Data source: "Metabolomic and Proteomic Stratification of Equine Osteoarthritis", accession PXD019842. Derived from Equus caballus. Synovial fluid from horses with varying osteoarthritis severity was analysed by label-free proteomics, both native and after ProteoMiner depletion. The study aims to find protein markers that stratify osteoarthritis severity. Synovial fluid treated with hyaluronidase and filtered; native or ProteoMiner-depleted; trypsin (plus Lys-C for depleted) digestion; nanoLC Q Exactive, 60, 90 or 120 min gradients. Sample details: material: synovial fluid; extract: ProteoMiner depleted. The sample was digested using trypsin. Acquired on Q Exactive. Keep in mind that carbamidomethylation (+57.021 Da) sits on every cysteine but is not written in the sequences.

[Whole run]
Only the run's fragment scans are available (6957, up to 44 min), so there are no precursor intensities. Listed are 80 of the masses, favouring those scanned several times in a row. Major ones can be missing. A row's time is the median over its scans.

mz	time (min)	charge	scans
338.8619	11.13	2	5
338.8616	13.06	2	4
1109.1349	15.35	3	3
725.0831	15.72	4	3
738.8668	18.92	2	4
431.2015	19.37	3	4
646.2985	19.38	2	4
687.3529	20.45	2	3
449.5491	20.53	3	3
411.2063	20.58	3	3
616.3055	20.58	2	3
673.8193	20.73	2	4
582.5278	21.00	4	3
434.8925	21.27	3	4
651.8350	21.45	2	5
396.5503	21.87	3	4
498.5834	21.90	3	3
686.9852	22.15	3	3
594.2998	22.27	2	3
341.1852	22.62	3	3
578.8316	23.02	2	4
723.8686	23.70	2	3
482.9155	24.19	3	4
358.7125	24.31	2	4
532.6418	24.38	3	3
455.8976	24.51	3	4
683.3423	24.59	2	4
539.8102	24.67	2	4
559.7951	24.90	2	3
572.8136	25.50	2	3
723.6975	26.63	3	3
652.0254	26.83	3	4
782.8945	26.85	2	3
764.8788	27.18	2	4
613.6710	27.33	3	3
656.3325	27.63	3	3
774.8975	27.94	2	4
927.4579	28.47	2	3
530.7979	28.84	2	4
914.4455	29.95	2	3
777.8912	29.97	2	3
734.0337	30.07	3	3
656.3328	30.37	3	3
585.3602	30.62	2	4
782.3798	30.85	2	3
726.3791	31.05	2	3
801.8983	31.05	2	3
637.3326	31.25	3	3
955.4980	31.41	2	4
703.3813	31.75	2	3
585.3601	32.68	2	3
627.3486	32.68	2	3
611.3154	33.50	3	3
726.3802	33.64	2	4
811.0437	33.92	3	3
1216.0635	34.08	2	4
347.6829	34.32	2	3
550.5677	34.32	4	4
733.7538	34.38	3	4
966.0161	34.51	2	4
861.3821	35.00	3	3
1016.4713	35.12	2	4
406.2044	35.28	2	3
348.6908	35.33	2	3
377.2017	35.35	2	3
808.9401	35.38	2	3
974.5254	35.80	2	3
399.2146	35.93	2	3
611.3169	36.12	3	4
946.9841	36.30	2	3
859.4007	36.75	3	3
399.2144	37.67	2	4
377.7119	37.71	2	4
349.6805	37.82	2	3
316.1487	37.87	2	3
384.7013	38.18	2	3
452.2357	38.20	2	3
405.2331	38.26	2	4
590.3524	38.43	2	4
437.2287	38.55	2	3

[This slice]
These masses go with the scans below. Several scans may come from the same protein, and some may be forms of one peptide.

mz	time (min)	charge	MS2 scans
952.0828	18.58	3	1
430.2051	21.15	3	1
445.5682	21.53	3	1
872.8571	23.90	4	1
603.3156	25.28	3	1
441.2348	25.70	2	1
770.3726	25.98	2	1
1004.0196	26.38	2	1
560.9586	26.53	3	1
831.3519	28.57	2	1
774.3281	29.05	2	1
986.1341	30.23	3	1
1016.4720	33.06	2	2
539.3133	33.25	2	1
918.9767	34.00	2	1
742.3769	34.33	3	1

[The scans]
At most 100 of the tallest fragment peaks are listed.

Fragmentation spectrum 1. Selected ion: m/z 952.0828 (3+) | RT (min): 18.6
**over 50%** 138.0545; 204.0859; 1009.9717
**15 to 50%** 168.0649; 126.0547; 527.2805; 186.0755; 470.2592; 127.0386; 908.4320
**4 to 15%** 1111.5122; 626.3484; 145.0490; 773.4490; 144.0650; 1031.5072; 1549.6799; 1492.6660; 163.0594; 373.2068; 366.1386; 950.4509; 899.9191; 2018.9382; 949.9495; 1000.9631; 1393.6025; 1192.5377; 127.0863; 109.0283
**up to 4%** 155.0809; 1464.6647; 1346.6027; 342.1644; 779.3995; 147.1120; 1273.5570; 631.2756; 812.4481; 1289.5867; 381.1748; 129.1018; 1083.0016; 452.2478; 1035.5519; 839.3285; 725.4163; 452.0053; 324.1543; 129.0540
Match: SGSQRDVN(+1038.38)CSVVGPPEK, probability 90%
Protein: Dipeptidyl peptidase 1 (CTSC, A0A3Q2LHV6)
Marked peaks: 147.1120 (y1+ +K) | 373.2068 (y3+ +PE) | 470.2592 (y4+ +P) | 527.2805 (y5+ +G) | 626.3484 (y6+ +V) | 725.4163 (y7+ +V) | 812.4481 (y8+ +S) | 631.2756 (b6+) | 1289.5867 (b12+) | 1346.6027 (b13+ +G) | 129.1018 (y1-H2O+) | 452.2478 (y4-H2O+) | 138.0545 (oxonium HexNAc fragment) | 144.0650 (oxonium HexNAc fragment) | 168.0649 (oxonium HexNAc-2H2O) | 186.0755 (oxonium HexNAc-H2O) | 204.0859 (oxonium HexNAc) | 366.1386 (oxonium HexHexNAc) | 908.4320 (Y0++) | 1009.9717 (Y1++) | 1083.0016 (Y1+Fuc++) | 1111.5122 (Y2++) | 1192.5377 (Y3++) | 1273.5570 (Y4++) | 2018.9382 (Y1+) | 127.0863 (GP-CO internal) | 155.0809 (GP internal) | 324.1543 (PPE internal) | 381.1748 (GPPE internal)

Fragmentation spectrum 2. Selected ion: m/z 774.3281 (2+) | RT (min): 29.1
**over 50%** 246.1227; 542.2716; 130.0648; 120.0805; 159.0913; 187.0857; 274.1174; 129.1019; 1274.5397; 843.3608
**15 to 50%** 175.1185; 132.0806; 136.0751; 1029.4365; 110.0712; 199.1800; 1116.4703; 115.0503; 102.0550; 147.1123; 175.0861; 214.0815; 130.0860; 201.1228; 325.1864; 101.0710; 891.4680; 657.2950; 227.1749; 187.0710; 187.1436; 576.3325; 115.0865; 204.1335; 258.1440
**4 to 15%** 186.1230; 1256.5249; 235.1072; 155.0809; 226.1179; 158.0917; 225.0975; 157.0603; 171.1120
Match: SWGTSWGEDGYFR, probability 99%
Protein: Dipeptidyl peptidase 1 (CTSC, A0A3Q2LHV6)
Marked peaks: 175.1185 (y1+ +R) | 542.2716 (y4+ +GYF) | 657.2950 (y5+ +D) | 843.3608 (y7+ +GE) | 1029.4365 (y8+ +W) | 1116.4703 (y9+ +S) | 1274.5397 (y11+ +GT) | 274.1174 (b2+ +SW) | 158.0917 (y1-NH3+) | 1256.5249 (y11-H2O+) | 246.1227 (a2+) | 187.0710 (GE internal) | 102.0550 (Imm-E) | 120.0805 (Imm-F) | 136.0751 (Imm-Y) | 159.0913 (Imm-W)

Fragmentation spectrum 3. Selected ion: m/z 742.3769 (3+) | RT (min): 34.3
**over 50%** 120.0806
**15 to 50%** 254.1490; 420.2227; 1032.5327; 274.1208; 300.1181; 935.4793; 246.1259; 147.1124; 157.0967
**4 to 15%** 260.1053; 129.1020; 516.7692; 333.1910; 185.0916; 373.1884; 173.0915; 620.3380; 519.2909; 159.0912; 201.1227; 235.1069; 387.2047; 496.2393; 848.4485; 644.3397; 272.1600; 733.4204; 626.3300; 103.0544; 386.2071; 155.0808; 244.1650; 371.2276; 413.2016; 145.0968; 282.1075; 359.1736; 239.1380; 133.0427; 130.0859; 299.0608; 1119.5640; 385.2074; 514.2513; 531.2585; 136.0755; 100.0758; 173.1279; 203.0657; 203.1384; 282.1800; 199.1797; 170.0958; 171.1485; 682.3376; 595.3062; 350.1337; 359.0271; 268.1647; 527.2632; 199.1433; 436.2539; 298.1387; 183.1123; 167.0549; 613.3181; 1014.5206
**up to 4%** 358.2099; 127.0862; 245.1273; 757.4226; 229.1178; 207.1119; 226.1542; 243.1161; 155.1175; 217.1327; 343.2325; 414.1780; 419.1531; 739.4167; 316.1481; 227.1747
Match: ATVVCLISDFSPSDLTVSWK, probability 99%
Protein: Immmunoglobulin lambda light chain variable region (IGL, A0A0A1E6F3)
Marked peaks: 147.1124 (y1+ +K) | 333.1910 (y2+ +W) | 420.2227 (y3+ +S) | 519.2909 (y4+ +V) | 620.3380 (y5+ +T) | 733.4204 (y6+ +L) | 848.4485 (y7+ +D) | 935.4793 (y8+ +S) | 1032.5327 (y9+ +P) | 516.7692 (y9++) | 1119.5640 (y10+ +S) | 173.0915 (b2+ +AT) | 272.1600 (b3+ +V) | 371.2276 (b4+ +V) | 531.2585 (b5+ +C) | 644.3397 (b6+ +L) | 757.4226 (b7+ +I) | 129.1020 (y1-H2O+) | 130.0859 (y1-NH3+) | 358.2099 (y6-H2O++) | 1014.5206 (y9-H2O+) | 155.0808 (b2-H2O+) | 254.1490 (b3-H2O+) | 626.3300 (b6-H2O+) | 739.4167 (b7-H2O+) | 145.0968 (a2+) | 244.1650 (a3+) | 343.2325 (a4+) | 157.0967 (SP-CO internal) | 171.1485 (VV-CO internal) | 173.1279 (TV-CO internal) | 183.1123 (TV-H2O internal) | 185.0916 (SP internal) | 199.1433 (VV internal) | 199.1797 (LI-CO internal) | 201.1227 (TV internal) | 203.0657 (SD internal) | 207.1119 (FS-CO internal) | 227.1747 (LI internal) | 229.1178 (DL internal) | 235.1069 (FS internal) | 246.1259 (CL-CO internal) | 260.1053 (VC internal) | 274.1208 (CL internal) | 282.1075 (PSD-H2O internal) | 298.1387 (ISD-H2O internal) | 300.1181 (PSD internal) | 316.1481 (ISD internal) | 350.1337 (SDF internal) | 359.1736 (VVC internal) | 373.1884 (VCL internal) | 387.2047 (CLI internal) | 413.2016 (PSDL internal) | 514.2513 (PSDLT internal) | 613.3181 (PSDLTV internal) | 120.0806 (Imm-F) | 133.0427 (Imm-C(cam)) | 159.0912 (Imm-W)

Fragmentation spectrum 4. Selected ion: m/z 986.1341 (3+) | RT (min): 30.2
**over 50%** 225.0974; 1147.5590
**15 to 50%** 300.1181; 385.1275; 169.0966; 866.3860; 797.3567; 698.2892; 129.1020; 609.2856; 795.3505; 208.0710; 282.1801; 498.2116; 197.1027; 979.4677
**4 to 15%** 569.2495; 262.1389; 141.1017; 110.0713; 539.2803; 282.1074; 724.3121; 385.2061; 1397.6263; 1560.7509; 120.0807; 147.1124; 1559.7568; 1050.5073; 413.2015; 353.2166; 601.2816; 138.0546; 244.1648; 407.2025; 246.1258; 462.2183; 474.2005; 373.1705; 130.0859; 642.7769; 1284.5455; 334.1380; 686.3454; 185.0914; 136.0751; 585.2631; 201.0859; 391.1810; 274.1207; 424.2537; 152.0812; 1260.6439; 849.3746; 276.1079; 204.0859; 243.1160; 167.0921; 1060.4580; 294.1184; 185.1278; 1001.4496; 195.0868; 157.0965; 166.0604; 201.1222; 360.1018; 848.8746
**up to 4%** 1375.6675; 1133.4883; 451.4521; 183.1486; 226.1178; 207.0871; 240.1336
Match: SHCIAEVKEDDLPSDLPALAADFAEDK, probability 99%
Protein: Albumin (ALB, P35747)
Marked peaks: 147.1124 (y1+ +K) | 262.1389 (y2+ +D) | 391.1810 (y3+ +E) | 462.2183 (y4+ +A) | 609.2856 (y5+ +F) | 724.3121 (y6+ +D) | 795.3505 (y7+ +A) | 866.3860 (y8+ +A) | 979.4677 (y9+ +L) | 1050.5073 (y10+ +A) | 1147.5590 (y11+ +P) | 1260.6439 (y12+ +L) | 1375.6675 (y13+ +D) | 1559.7568 (y15+ +PS) | 225.0974 (b2+ +SH) | 385.1275 (b3+ +C) | 498.2116 (b4+ +I) | 569.2495 (b5+ +A) | 698.2892 (b6+ +E) | 797.3567 (b7+ +V) | 585.2631 (b10++ +KED) | 1284.5455 (b11+ +D) | 642.7769 (b11++) | 1397.6263 (b12+ +L) | 848.8746 (b15++ +PSD) | 129.1020 (y1-H2O+) | 130.0859 (y1-NH3+) | 373.1705 (y3-H2O+) | 207.0871 (b2-H2O+) | 197.1027 (a2+) | 141.1017 (PA-CO internal) | 157.0965 (PS-CO internal) | 169.0966 (PA internal) | 185.0914 (PS internal) | 185.1278 (IA internal) | 201.0859 (AE internal) | 246.1258 (CI-CO internal) | 274.1207 (CI internal) | 282.1074 (PSD-H2O internal) | 282.1801 (LPA internal) | 300.1181 (PSD internal) | 334.1380 (ADF internal) | 353.2166 (PALA internal) | 360.1018 (EDD internal) | 413.2015 (DLPS internal) | 424.2537 (PALAA internal) | 474.2005 (CIAE internal) | 539.2803 (PALAAD internal) | 110.0713 (Imm-H) | 120.0807 (Imm-F) | 849.3746 (b15++ 13C) | 1560.7509 (y15+ 13C)

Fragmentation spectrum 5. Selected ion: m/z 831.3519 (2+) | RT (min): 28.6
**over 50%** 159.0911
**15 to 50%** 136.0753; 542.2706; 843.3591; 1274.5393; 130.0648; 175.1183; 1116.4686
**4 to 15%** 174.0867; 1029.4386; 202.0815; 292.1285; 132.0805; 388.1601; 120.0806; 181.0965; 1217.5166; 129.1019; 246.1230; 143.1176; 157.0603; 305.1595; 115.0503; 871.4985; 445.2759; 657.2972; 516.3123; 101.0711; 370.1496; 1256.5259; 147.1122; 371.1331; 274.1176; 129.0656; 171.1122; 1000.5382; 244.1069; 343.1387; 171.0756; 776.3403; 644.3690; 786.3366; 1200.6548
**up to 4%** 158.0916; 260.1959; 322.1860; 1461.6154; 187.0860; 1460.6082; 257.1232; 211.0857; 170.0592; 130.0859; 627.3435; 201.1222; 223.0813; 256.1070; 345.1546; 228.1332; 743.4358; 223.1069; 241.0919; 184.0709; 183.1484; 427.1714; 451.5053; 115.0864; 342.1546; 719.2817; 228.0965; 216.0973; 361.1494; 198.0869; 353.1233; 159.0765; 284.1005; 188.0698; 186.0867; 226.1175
Compared with scan 2, the neutral mass is about 114.05 Da heavier. Shared peaks include that scan's y1+, y4+, y5+, y7+, y8+, y9+ and y11+. Moved by the same mass: scan 2's b2+ to 388.1601 (b3+ here).
Match: NSWGTSWGEDGYFR, probability 99%
Protein: Dipeptidyl peptidase 1 (CTSC, A0A3Q2LHV6)
Marked peaks: 175.1183 (y1+ +R) | 322.1860 (y2+ +F) | 542.2706 (y4+ +GY) | 657.2972 (y5+ +D) | 786.3366 (y6+ +E) | 843.3591 (y7+ +G) | 1029.4386 (y8+ +W) | 1116.4686 (y9+ +S) | 1217.5166 (y10+ +T) | 1274.5393 (y11+ +G) | 1460.6082 (y12+ +W) | 202.0815 (b2+ +NS) | 388.1601 (b3+ +W) | 158.0916 (y1-NH3+) | 305.1595 (y2-NH3+) | 1256.5259 (y11-H2O+) | 184.0709 (b2-H2O+) | 370.1496 (b3-H2O+) | 371.1331 (b3-NH3+) | 427.1714 (b4-H2O+) | 174.0867 (a2+) | 159.0765 (GT internal) | 244.1069 (WG internal) | 246.1230 (SW-CO internal) | 256.1070 (SW-H2O internal) | 274.1176 (SW internal) | 345.1546 (WGT internal) | 120.0806 (Imm-F) | 136.0753 (Imm-Y) | 159.0911 (Imm-W) | 1461.6154 (y12+ 13C)

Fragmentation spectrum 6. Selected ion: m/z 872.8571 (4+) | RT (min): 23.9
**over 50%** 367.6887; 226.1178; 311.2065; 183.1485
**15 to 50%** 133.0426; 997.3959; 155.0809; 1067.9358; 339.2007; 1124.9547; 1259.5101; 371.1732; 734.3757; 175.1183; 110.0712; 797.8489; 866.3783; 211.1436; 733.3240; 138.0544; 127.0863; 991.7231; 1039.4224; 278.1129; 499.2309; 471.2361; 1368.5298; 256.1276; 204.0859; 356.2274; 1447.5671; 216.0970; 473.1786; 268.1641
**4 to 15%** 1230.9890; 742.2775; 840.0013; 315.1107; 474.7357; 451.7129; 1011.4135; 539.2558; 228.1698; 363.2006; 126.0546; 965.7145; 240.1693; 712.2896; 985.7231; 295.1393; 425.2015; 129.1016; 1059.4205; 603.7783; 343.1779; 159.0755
Match: AGPLCPGTGCGPDNGGCEHECVEEVDGRVSCR, probability 99%
Protein: Endosialin (CD248, A0A3Q2HA78)
Marked peaks: 175.1183 (y1+ +R) | 734.3757 (y6+) | 367.6887 (y6++) | 425.2015 (y7++ +D) | 474.7357 (y8++ +V) | 539.2558 (y9++ +E) | 603.7783 (y10++ +E) | 733.3240 (y12++ +CV) | 797.8489 (y13++ +E) | 866.3783 (y14++ +H) | 1039.4224 (y17++ +GCE) | 1067.9358 (y18++ +G) | 712.2896 (y18+++) | 1124.9547 (y19++ +N) | 1230.9890 (y21++ +PD) | 1259.5101 (y22++ +G) | 840.0013 (y22+++) | 997.3959 (y27+++) | 226.1178 (b3+ +AGP) | 339.2007 (b4+ +L) | 499.2309 (b5+ +C) | 1059.4205 (y18-NH3++) | 311.2065 (a4+) | 471.2361 (a5+) | 127.0863 (GP-CO internal) | 155.0809 (GP internal) | 159.0755 (GT internal) | 183.1485 (PL-CO internal) | 211.1436 (PL internal) | 216.0970 (GTG internal) | 256.1276 (PGT internal) | 268.1641 (GPL internal) | 315.1107 (CPG internal) | 371.1732 (PLC internal) | 473.1786 (PGTGC internal) | 110.0712 (Imm-H) | 133.0426 (Imm-C(cam))

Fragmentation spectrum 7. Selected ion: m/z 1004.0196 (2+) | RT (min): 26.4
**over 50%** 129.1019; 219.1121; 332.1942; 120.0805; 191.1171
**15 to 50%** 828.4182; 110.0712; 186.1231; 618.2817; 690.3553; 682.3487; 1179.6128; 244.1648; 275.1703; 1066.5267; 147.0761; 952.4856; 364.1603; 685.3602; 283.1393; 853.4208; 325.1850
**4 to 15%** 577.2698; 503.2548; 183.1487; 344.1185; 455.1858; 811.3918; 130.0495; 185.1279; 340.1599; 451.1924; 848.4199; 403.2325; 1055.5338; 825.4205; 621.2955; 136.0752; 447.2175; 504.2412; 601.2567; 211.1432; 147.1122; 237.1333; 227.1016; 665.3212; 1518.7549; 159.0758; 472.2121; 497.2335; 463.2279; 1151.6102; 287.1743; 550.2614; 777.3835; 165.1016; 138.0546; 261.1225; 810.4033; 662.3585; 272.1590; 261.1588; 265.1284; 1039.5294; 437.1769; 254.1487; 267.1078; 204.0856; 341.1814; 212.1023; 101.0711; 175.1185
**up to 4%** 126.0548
Match: AFLASPEHVNLPINGN(+0.98)GKQ, probability 85%; alternatively something else, probability 15%
Protein: Glutathione S-transferase (LOC100053249, F6VSN2)
Marked peaks: 147.0761 (y1+ +Q) | 275.1703 (y2+ +K) | 447.2175 (y4+ +N(+0.98)G) | 504.2412 (y5+ +G) | 618.2817 (y6+ +N) | 828.4182 (y8+ +PI) | 219.1121 (b2+ +AF) | 332.1942 (b3+ +L) | 403.2325 (b4+ +A) | 853.4208 (b8+) | 952.4856 (b9+ +V) | 1066.5267 (b10+ +N) | 1179.6128 (b11+ +L) | 130.0495 (y1-NH3+) | 601.2567 (y6-NH3+) | 811.3918 (y8-NH3+) | 191.1171 (a2+) | 825.4205 (a8+) | 1151.6102 (a11+) | 159.0758 (AS internal) | 183.1487 (LP-CO internal) | 185.1279 (LA internal) | 186.1231 (GK internal) | 211.1432 (LP internal) | 227.1016 (PE internal) | 237.1333 (HV internal) | 254.1487 (LAS-H2O internal) | 261.1588 (FL internal) | 267.1078 (EH internal) | 272.1590 (LAS internal) | 325.1850 (NLP internal) | 344.1185 (NGN(+0.98)G internal) | 364.1603 (PEH internal) | 451.1924 (SPEH internal) | 463.2279 (PEHV internal) | 497.2335 (PINGN(+0.98) internal) | 577.2698 (PEHVN internal) | 690.3553 (PEHVNL internal) | 101.0711 (Imm-Q) | 110.0712 (Imm-H) | 120.0805 (Imm-F)

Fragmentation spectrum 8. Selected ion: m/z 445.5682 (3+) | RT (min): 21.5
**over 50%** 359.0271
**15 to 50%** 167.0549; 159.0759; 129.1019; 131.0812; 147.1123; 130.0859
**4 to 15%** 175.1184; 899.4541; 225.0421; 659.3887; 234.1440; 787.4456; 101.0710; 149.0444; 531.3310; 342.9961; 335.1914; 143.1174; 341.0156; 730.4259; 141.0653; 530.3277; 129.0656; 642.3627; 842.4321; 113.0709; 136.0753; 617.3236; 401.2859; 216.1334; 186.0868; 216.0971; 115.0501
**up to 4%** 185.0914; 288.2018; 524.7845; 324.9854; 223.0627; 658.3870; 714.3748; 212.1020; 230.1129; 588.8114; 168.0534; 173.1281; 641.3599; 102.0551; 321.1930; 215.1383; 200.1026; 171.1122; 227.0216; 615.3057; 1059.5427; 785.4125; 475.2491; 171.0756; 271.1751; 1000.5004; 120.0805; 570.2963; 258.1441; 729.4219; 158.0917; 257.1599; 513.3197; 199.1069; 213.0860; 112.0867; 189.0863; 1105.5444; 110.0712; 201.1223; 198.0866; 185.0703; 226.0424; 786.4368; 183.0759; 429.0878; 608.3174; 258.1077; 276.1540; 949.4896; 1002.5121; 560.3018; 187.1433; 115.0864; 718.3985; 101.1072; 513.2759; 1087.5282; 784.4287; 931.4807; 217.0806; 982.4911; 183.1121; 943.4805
Match: TGGAVERLTDTSK, probability 99%
Protein: Tubulin polymerization-promoting protein family member 3 (TPPP3, A0A9L0T629)
Marked peaks: 147.1123 (y1+ +K) | 234.1440 (y2+ +S) | 335.1914 (y3+ +T) | 949.4896 (y8+) | 475.2491 (y8++) | 524.7845 (y9++ +V) | 560.3018 (y10++ +A) | 588.8114 (y11++ +G) | 617.3236 (y12++ +G) | 159.0759 (b2+ +TG) | 216.0971 (b3+ +G) | 784.4287 (b8+) | 1000.5004 (b10+ +TD) | 129.1019 (y1-H2O+) | 130.0859 (y1-NH3+) | 216.1334 (y2-H2O+) | 931.4807 (y8-H2O+) | 608.3174 (y12-H2O++) | 141.0653 (b2-H2O+) | 198.0866 (b3-H2O+) | 982.4911 (b10-H2O+) | 131.0812 (a2+) | 186.0868 (GGA internal) | 101.1072 (Imm-K) | 102.0551 (Imm-E) | 112.0867 (Imm-R-NH3)
Apparently also in the isolation window: TGAQELLR, charge 2, m/z 444.25; its peaks: 175.1184 (y1+) | 230.1129 (b3+) | 288.2018 (y2+) | 401.2859 (y3+) | 530.3277 (y4+) | 658.3870 (y5+) | 729.4219 (y6+)

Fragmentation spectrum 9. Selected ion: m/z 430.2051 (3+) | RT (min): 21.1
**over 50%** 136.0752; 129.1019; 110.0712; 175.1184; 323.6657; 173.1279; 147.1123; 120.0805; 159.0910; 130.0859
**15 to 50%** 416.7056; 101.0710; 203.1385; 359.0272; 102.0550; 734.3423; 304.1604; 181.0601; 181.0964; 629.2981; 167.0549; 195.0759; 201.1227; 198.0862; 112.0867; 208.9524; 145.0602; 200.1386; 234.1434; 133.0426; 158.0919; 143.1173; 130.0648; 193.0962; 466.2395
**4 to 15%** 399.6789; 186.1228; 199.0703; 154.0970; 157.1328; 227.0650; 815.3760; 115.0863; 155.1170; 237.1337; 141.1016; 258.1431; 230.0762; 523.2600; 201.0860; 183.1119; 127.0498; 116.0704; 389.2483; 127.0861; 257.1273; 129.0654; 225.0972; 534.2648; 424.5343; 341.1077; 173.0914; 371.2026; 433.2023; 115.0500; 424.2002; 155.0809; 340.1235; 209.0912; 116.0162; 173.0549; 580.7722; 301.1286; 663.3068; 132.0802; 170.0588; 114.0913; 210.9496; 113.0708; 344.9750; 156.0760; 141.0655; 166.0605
Match: QDNVWGREER, probability 99%
Protein: Galectin (LGALS3, A0A3Q2GXQ7)
Marked peaks: 175.1184 (y1+ +R) | 304.1604 (y2+ +E) | 433.2023 (y3+ +E) | 323.6657 (y5++ +GR) | 416.7056 (y6++ +W) | 466.2395 (y7++ +V) | 523.2600 (y8++ +N) | 580.7722 (y9++ +D) | 158.0919 (y1-NH3+) | 629.2981 (y5-NH3+) | 815.3760 (y6-NH3+) | 227.0650 (b2-NH3+) | 340.1235 (b3-H2O+) | 341.1077 (b3-NH3+) | 101.0710 (a1+) | 424.2002 (prec-H2O+++) | 102.0550 (Imm-E) | 112.0867 (Imm-R-NH3) | 159.0910 (Imm-W) | 424.5343 (prec-H2O+++ 13C)

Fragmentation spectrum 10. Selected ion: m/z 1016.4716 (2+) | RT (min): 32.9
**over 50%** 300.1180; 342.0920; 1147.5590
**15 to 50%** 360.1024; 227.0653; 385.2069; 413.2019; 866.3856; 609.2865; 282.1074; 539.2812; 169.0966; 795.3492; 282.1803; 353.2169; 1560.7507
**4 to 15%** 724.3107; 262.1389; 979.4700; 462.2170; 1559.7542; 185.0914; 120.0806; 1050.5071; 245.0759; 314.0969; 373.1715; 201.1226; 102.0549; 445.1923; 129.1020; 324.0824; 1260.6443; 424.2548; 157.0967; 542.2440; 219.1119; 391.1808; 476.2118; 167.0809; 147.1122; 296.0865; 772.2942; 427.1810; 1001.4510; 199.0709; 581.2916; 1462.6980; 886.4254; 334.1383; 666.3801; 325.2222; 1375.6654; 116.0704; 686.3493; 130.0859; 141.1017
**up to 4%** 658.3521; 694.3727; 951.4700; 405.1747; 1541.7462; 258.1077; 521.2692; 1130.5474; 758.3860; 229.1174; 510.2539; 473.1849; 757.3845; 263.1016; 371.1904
Compared with scan 4, the neutral mass is about 924.45 Da lighter. The peaks in common include that scan's y7+, y8+, y9+, y10+, y11+, y12+, y13+ and y15+. Shifted by that mass: that scan's b11+ to 360.1024 (b3+ here), b12+ to 473.1849 (b4+ here).
Match: EDDLPSDLPALAADFAEDK, probability 99%
Protein: Albumin (ALB, P35747)
Marked peaks: 147.1122 (y1+ +K) | 262.1389 (y2+ +D) | 391.1808 (y3+ +E) | 462.2170 (y4+ +A) | 609.2865 (y5+ +F) | 724.3107 (y6+ +D) | 795.3492 (y7+ +A) | 866.3856 (y8+ +A) | 979.4700 (y9+ +L) | 1050.5071 (y10+ +A) | 1147.5590 (y11+ +P) | 1260.6443 (y12+ +L) | 1375.6654 (y13+ +D) | 1462.6980 (y14+ +S) | 1559.7542 (y15+ +P) | 245.0759 (b2+ +ED) | 360.1024 (b3+ +D) | 473.1849 (b4+ +L) | 772.2942 (b7+ +PSD) | 129.1020 (y1-H2O+) | 130.0859 (y1-NH3+) | 373.1715 (y3-H2O+) | 445.1923 (y4-NH3+) | 1541.7462 (y15-H2O+) | 227.0653 (b2-H2O+) | 342.0920 (b3-H2O+) | 102.0549 (a1+) | 141.1017 (PA-CO internal) | 157.0967 (PS-CO internal) | 167.0809 (PS-H2O internal) | 169.0966 (PA internal) | 185.0914 (PS internal) | 201.1226 (DL-CO internal) | 219.1119 (FA internal) | 229.1174 (DL internal) | 258.1077 (AAD internal) | 263.1016 (DF internal) | 282.1074 (PSD-H2O internal) | 282.1803 (LPA internal) | 300.1180 (PSD internal) | 334.1383 (ADF internal) | 353.2169 (PALA internal) | 371.1904 (LAAD internal) | 405.1747 (AADF internal) | 413.2019 (DLPS internal) | 424.2548 (PALAA internal) | 510.2539 (PSDLP internal) | 539.2812 (PALAAD internal) | 581.2916 (PSDLPA internal) | 120.0806 (Imm-F) | 1560.7507 (y15+ 13C)

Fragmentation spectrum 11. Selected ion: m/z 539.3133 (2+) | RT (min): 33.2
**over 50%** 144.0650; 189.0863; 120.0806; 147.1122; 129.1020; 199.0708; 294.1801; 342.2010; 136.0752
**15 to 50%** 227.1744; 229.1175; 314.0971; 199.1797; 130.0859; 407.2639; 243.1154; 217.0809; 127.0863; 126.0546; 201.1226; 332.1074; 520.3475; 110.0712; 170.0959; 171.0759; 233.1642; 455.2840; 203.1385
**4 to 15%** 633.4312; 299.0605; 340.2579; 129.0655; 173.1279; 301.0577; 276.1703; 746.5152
Match: DTDLLILFK, probability 99%
Protein: La ribonucleoprotein (SSB, A0A9L0S4G1)
Marked peaks: 147.1122 (y1+ +K) | 294.1801 (y2+ +F) | 407.2639 (y3+ +L) | 520.3475 (y4+ +I) | 633.4312 (y5+ +L) | 746.5152 (y6+ +L) | 217.0809 (b2+ +DT) | 332.1074 (b3+ +D) | 129.1020 (y1-H2O+) | 130.0859 (y1-NH3+) | 276.1703 (y2-H2O+) | 199.0708 (b2-H2O+) | 314.0971 (b3-H2O+) | 189.0863 (a2+) | 199.1797 (LL-CO internal) | 201.1226 (DL-CO internal) | 227.1744 (LL internal) | 229.1175 (DL internal) | 340.2579 (LLI internal) | 342.2010 (DLL internal) | 455.2840 (DLLI internal) | 120.0806 (Imm-F)

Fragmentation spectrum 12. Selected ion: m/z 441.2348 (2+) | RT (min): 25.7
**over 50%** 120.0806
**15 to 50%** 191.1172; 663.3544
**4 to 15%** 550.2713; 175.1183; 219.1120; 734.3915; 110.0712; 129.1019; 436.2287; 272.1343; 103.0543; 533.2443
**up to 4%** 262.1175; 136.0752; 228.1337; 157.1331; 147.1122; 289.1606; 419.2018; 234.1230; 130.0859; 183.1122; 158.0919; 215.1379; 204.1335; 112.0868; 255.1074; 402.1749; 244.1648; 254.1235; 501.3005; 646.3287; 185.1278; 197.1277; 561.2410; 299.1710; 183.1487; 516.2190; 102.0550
Match: FALNFNR, probability 99%
Protein: Galectin (LGALS3, A0A3Q2GXQ7)
Marked peaks: 175.1183 (y1+ +R) | 289.1606 (y2+ +N) | 436.2287 (y3+ +F) | 550.2713 (y4+ +N) | 663.3544 (y5+ +L) | 734.3915 (y6+ +A) | 219.1120 (b2+ +FA) | 158.0919 (y1-NH3+) | 272.1343 (y2-NH3+) | 419.2018 (y3-NH3+) | 533.2443 (y4-NH3+) | 646.3287 (y5-NH3+) | 191.1172 (a2+) | 157.1331 (AL-CO internal) | 185.1278 (AL internal) | 228.1337 (LN internal) | 234.1230 (NF-CO internal) | 262.1175 (NF internal) | 299.1710 (ALN internal) | 112.0868 (Imm-R-NH3) | 120.0806 (Imm-F)

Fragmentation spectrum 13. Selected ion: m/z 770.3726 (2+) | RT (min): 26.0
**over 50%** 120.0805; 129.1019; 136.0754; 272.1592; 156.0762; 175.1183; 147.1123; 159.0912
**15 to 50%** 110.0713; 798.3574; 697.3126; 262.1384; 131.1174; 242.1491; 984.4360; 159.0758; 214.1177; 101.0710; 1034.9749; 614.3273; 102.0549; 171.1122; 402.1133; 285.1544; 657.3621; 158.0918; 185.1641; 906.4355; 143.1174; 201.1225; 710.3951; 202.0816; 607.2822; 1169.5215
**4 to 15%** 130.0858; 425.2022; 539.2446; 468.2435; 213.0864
Match: TGIVNAWTASNYDK, probability 99%
Protein: Milk fat globule EGF and factor V/VIII domain containing (MFGE8, F7B0S3)
Marked peaks: 147.1123 (y1+ +K) | 262.1384 (y2+ +D) | 425.2022 (y3+ +Y) | 539.2446 (y4+ +N) | 697.3126 (y6+ +AS) | 798.3574 (y7+ +T) | 984.4360 (y8+ +W) | 1169.5215 (y10+ +NA) | 159.0758 (b2+ +TG) | 272.1592 (b3+ +I) | 129.1019 (y1-H2O+) | 130.0858 (y1-NH3+) | 468.2435 (b5-NH3+) | 285.1544 (VNA internal) | 136.0754 (Imm-Y) | 159.0912 (Imm-W)

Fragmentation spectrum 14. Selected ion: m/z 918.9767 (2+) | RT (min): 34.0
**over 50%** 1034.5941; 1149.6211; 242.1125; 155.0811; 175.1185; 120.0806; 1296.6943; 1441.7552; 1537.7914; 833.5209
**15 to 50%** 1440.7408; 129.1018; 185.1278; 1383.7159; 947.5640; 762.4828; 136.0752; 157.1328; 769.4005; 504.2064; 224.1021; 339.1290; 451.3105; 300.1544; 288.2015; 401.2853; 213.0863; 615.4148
Match: LADPGSFDSNAFTLLLR, probability 99%
Protein: COMM domain-containing protein 3 (COMMD3, F6R682)
Marked peaks: 175.1185 (y1+ +R) | 288.2015 (y2+ +L) | 401.2853 (y3+ +L) | 615.4148 (y5+ +TL) | 762.4828 (y6+ +F) | 833.5209 (y7+ +A) | 947.5640 (y8+ +N) | 1034.5941 (y9+ +S) | 1149.6211 (y10+ +D) | 1296.6943 (y11+ +F) | 1383.7159 (y12+ +S) | 1440.7408 (y13+ +G) | 1537.7914 (y14+ +P) | 769.4005 (y14++) | 185.1278 (b2+ +LA) | 300.1544 (b3+ +D) | 157.1328 (a2+) | 155.0811 (PG internal) | 213.0863 (DP internal) | 224.1021 (PGS-H2O internal) | 242.1125 (PGS internal) | 504.2064 (PGSFD internal) | 120.0806 (Imm-F) | 1441.7552 (y13+ 13C)

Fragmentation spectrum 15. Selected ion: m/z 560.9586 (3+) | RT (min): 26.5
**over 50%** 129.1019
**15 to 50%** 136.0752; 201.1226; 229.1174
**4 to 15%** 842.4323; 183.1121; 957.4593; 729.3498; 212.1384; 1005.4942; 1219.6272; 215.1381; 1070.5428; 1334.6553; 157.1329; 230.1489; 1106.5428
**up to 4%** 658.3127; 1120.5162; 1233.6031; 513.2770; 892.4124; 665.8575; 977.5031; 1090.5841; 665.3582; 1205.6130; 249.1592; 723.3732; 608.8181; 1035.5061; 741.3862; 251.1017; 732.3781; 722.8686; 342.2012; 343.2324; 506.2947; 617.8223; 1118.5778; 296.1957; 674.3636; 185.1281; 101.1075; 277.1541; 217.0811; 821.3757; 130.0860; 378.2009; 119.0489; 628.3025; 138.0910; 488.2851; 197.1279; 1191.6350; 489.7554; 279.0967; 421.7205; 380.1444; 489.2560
Match: KAFTSSTYLQIHER, probability 90%
Protein: Uncharacterized protein (A0A9L0TJE9)
Marked peaks: 1233.6031 (y10+) | 1334.6553 (y11+ +T) | 741.3862 (y12++ +F) | 723.3732 (b7+) | 732.3781 (y12-H2O++) | 183.1121 (b2-NH3+) | 101.1075 (a1+) | 136.0752 (Imm-Y)

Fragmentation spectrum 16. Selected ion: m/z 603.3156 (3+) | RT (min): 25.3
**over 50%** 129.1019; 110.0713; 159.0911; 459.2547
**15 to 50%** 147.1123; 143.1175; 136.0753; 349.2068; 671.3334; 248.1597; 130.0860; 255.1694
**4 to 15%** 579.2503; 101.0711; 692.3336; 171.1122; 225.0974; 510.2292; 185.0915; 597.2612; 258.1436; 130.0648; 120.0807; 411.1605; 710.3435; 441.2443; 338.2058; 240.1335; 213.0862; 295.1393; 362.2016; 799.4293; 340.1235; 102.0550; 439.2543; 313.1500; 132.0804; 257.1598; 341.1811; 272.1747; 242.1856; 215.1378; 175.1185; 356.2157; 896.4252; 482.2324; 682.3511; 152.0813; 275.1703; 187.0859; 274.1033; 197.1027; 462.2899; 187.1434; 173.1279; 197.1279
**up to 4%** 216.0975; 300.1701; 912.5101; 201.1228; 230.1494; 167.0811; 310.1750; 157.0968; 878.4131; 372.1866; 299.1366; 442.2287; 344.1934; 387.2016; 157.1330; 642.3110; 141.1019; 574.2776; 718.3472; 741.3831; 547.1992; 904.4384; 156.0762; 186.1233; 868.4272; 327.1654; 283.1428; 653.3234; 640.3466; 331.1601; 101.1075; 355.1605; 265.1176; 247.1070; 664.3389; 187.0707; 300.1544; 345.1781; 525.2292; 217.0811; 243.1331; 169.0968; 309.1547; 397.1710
Match: HSDAVSIWLKPDPSQK, probability 99%
Protein: Secreted phosphoprotein 1 (SPP1, F7AYC1)
Marked peaks: 147.1123 (y1+ +K) | 275.1703 (y2+ +Q) | 362.2016 (y3+ +S) | 459.2547 (y4+ +P) | 574.2776 (y5+ +D) | 671.3334 (y6+ +P) | 799.4293 (y7+ +K) | 912.5101 (y8+ +L) | 225.0974 (b2+ +HS) | 340.1235 (b3+ +D) | 411.1605 (b4+ +A) | 510.2292 (b5+ +V) | 597.2612 (b6+ +S) | 299.1366 (b6++) | 710.3435 (b7+ +I) | 896.4252 (b8+ +W) | 129.1019 (y1-H2O+) | 130.0860 (y1-NH3+) | 257.1598 (y2-H2O+) | 258.1436 (y2-NH3+) | 344.1934 (y3-H2O+) | 345.1781 (y3-NH3+) | 441.2443 (y4-H2O+) | 442.2287 (y4-NH3+) | 653.3234 (y6-H2O+) | 327.1654 (y6-H2O++) | 579.2503 (b6-H2O+) | 692.3336 (b7-H2O+) | 878.4131 (b8-H2O+) | 197.1027 (a2+) | 482.2324 (a5+) | 682.3511 (a7+) | 868.4272 (a8+) | 143.1175 (AV-CO internal) | 157.0968 (PS-CO internal) | 167.0811 (PS-H2O internal) | 171.1122 (AV internal) | 173.1279 (SI-CO internal) | 185.0915 (PS internal) | 187.0707 (DA internal) | 201.1228 (SI internal) | 213.0862 (PD internal) | 216.0975 (SQ internal) | 242.1856 (LK internal) | 272.1747 (IW-CO internal) | 274.1033 (SDA internal) | 295.1393 (PSQ-H2O internal) | 300.1701 (IW internal) | 313.1500 (PSQ internal) | 341.1811 (KPD internal) | 387.2016 (SIW internal) | 397.1710 (PDPS internal) | 525.2292 (PDPSQ internal) | 101.0711 (Imm-Q) | 101.1075 (Imm-K) | 110.0713 (Imm-H) | 159.0911 (Imm-W)

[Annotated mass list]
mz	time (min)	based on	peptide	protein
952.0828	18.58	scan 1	SGSQRDVN(+1038.38)CSVVGPPEK	CTSC
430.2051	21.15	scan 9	QDNVWGREER	LGALS3
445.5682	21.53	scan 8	TGGAVERLTDTSK	TPPP3
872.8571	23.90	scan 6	AGPLCPGTGCGPDNGGCEHECVEEVDGRVSCR	CD248
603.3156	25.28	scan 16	HSDAVSIWLKPDPSQK	SPP1
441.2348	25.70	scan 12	FALNFNR	LGALS3
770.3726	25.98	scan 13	TGIVNAWTASNYDK	MFGE8
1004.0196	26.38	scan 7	AFLASPEHVNLPINGN(+0.98)GKQ	Glutathione S-transferase (F6VSN2)
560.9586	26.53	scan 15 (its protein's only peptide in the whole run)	KAFTSSTYLQIHER	Uncharacterized protein (A0A9L0TJE9) (rests on one peptide)
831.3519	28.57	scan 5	NSWGTSWGEDGYFR	CTSC
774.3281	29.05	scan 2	SWGTSWGEDGYFR	CTSC
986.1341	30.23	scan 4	SHCIAEVKEDDLPSDLPALAADFAEDK	ALB
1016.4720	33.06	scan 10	EDDLPSDLPALAADFAEDK	ALB
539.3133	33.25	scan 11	DTDLLILFK	SSB
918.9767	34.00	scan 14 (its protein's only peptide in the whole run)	LADPGSFDSNAFTLLLR	COMMD3 (rests on one peptide)
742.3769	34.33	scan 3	ATVVCLISDFSPSDLTVSWK	IGL

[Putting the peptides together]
- Scans 1, 2 and 5: 3 peptides of Dipeptidyl peptidase 1 (CTSC, A0A3Q2LHV6). These scans cover residues 146-162 and 527-540 of its 563 residues.
- Scans 4 and 10: 2 peptides of Albumin (ALB, P35747). These scans cover residues 310-336 of its 607 residues.
- Scans 9 and 12: 2 peptides of Galectin (LGALS3, A0A3Q2GXQ7). These scans cover residues 271-277 and 303-312 of its 376 residues.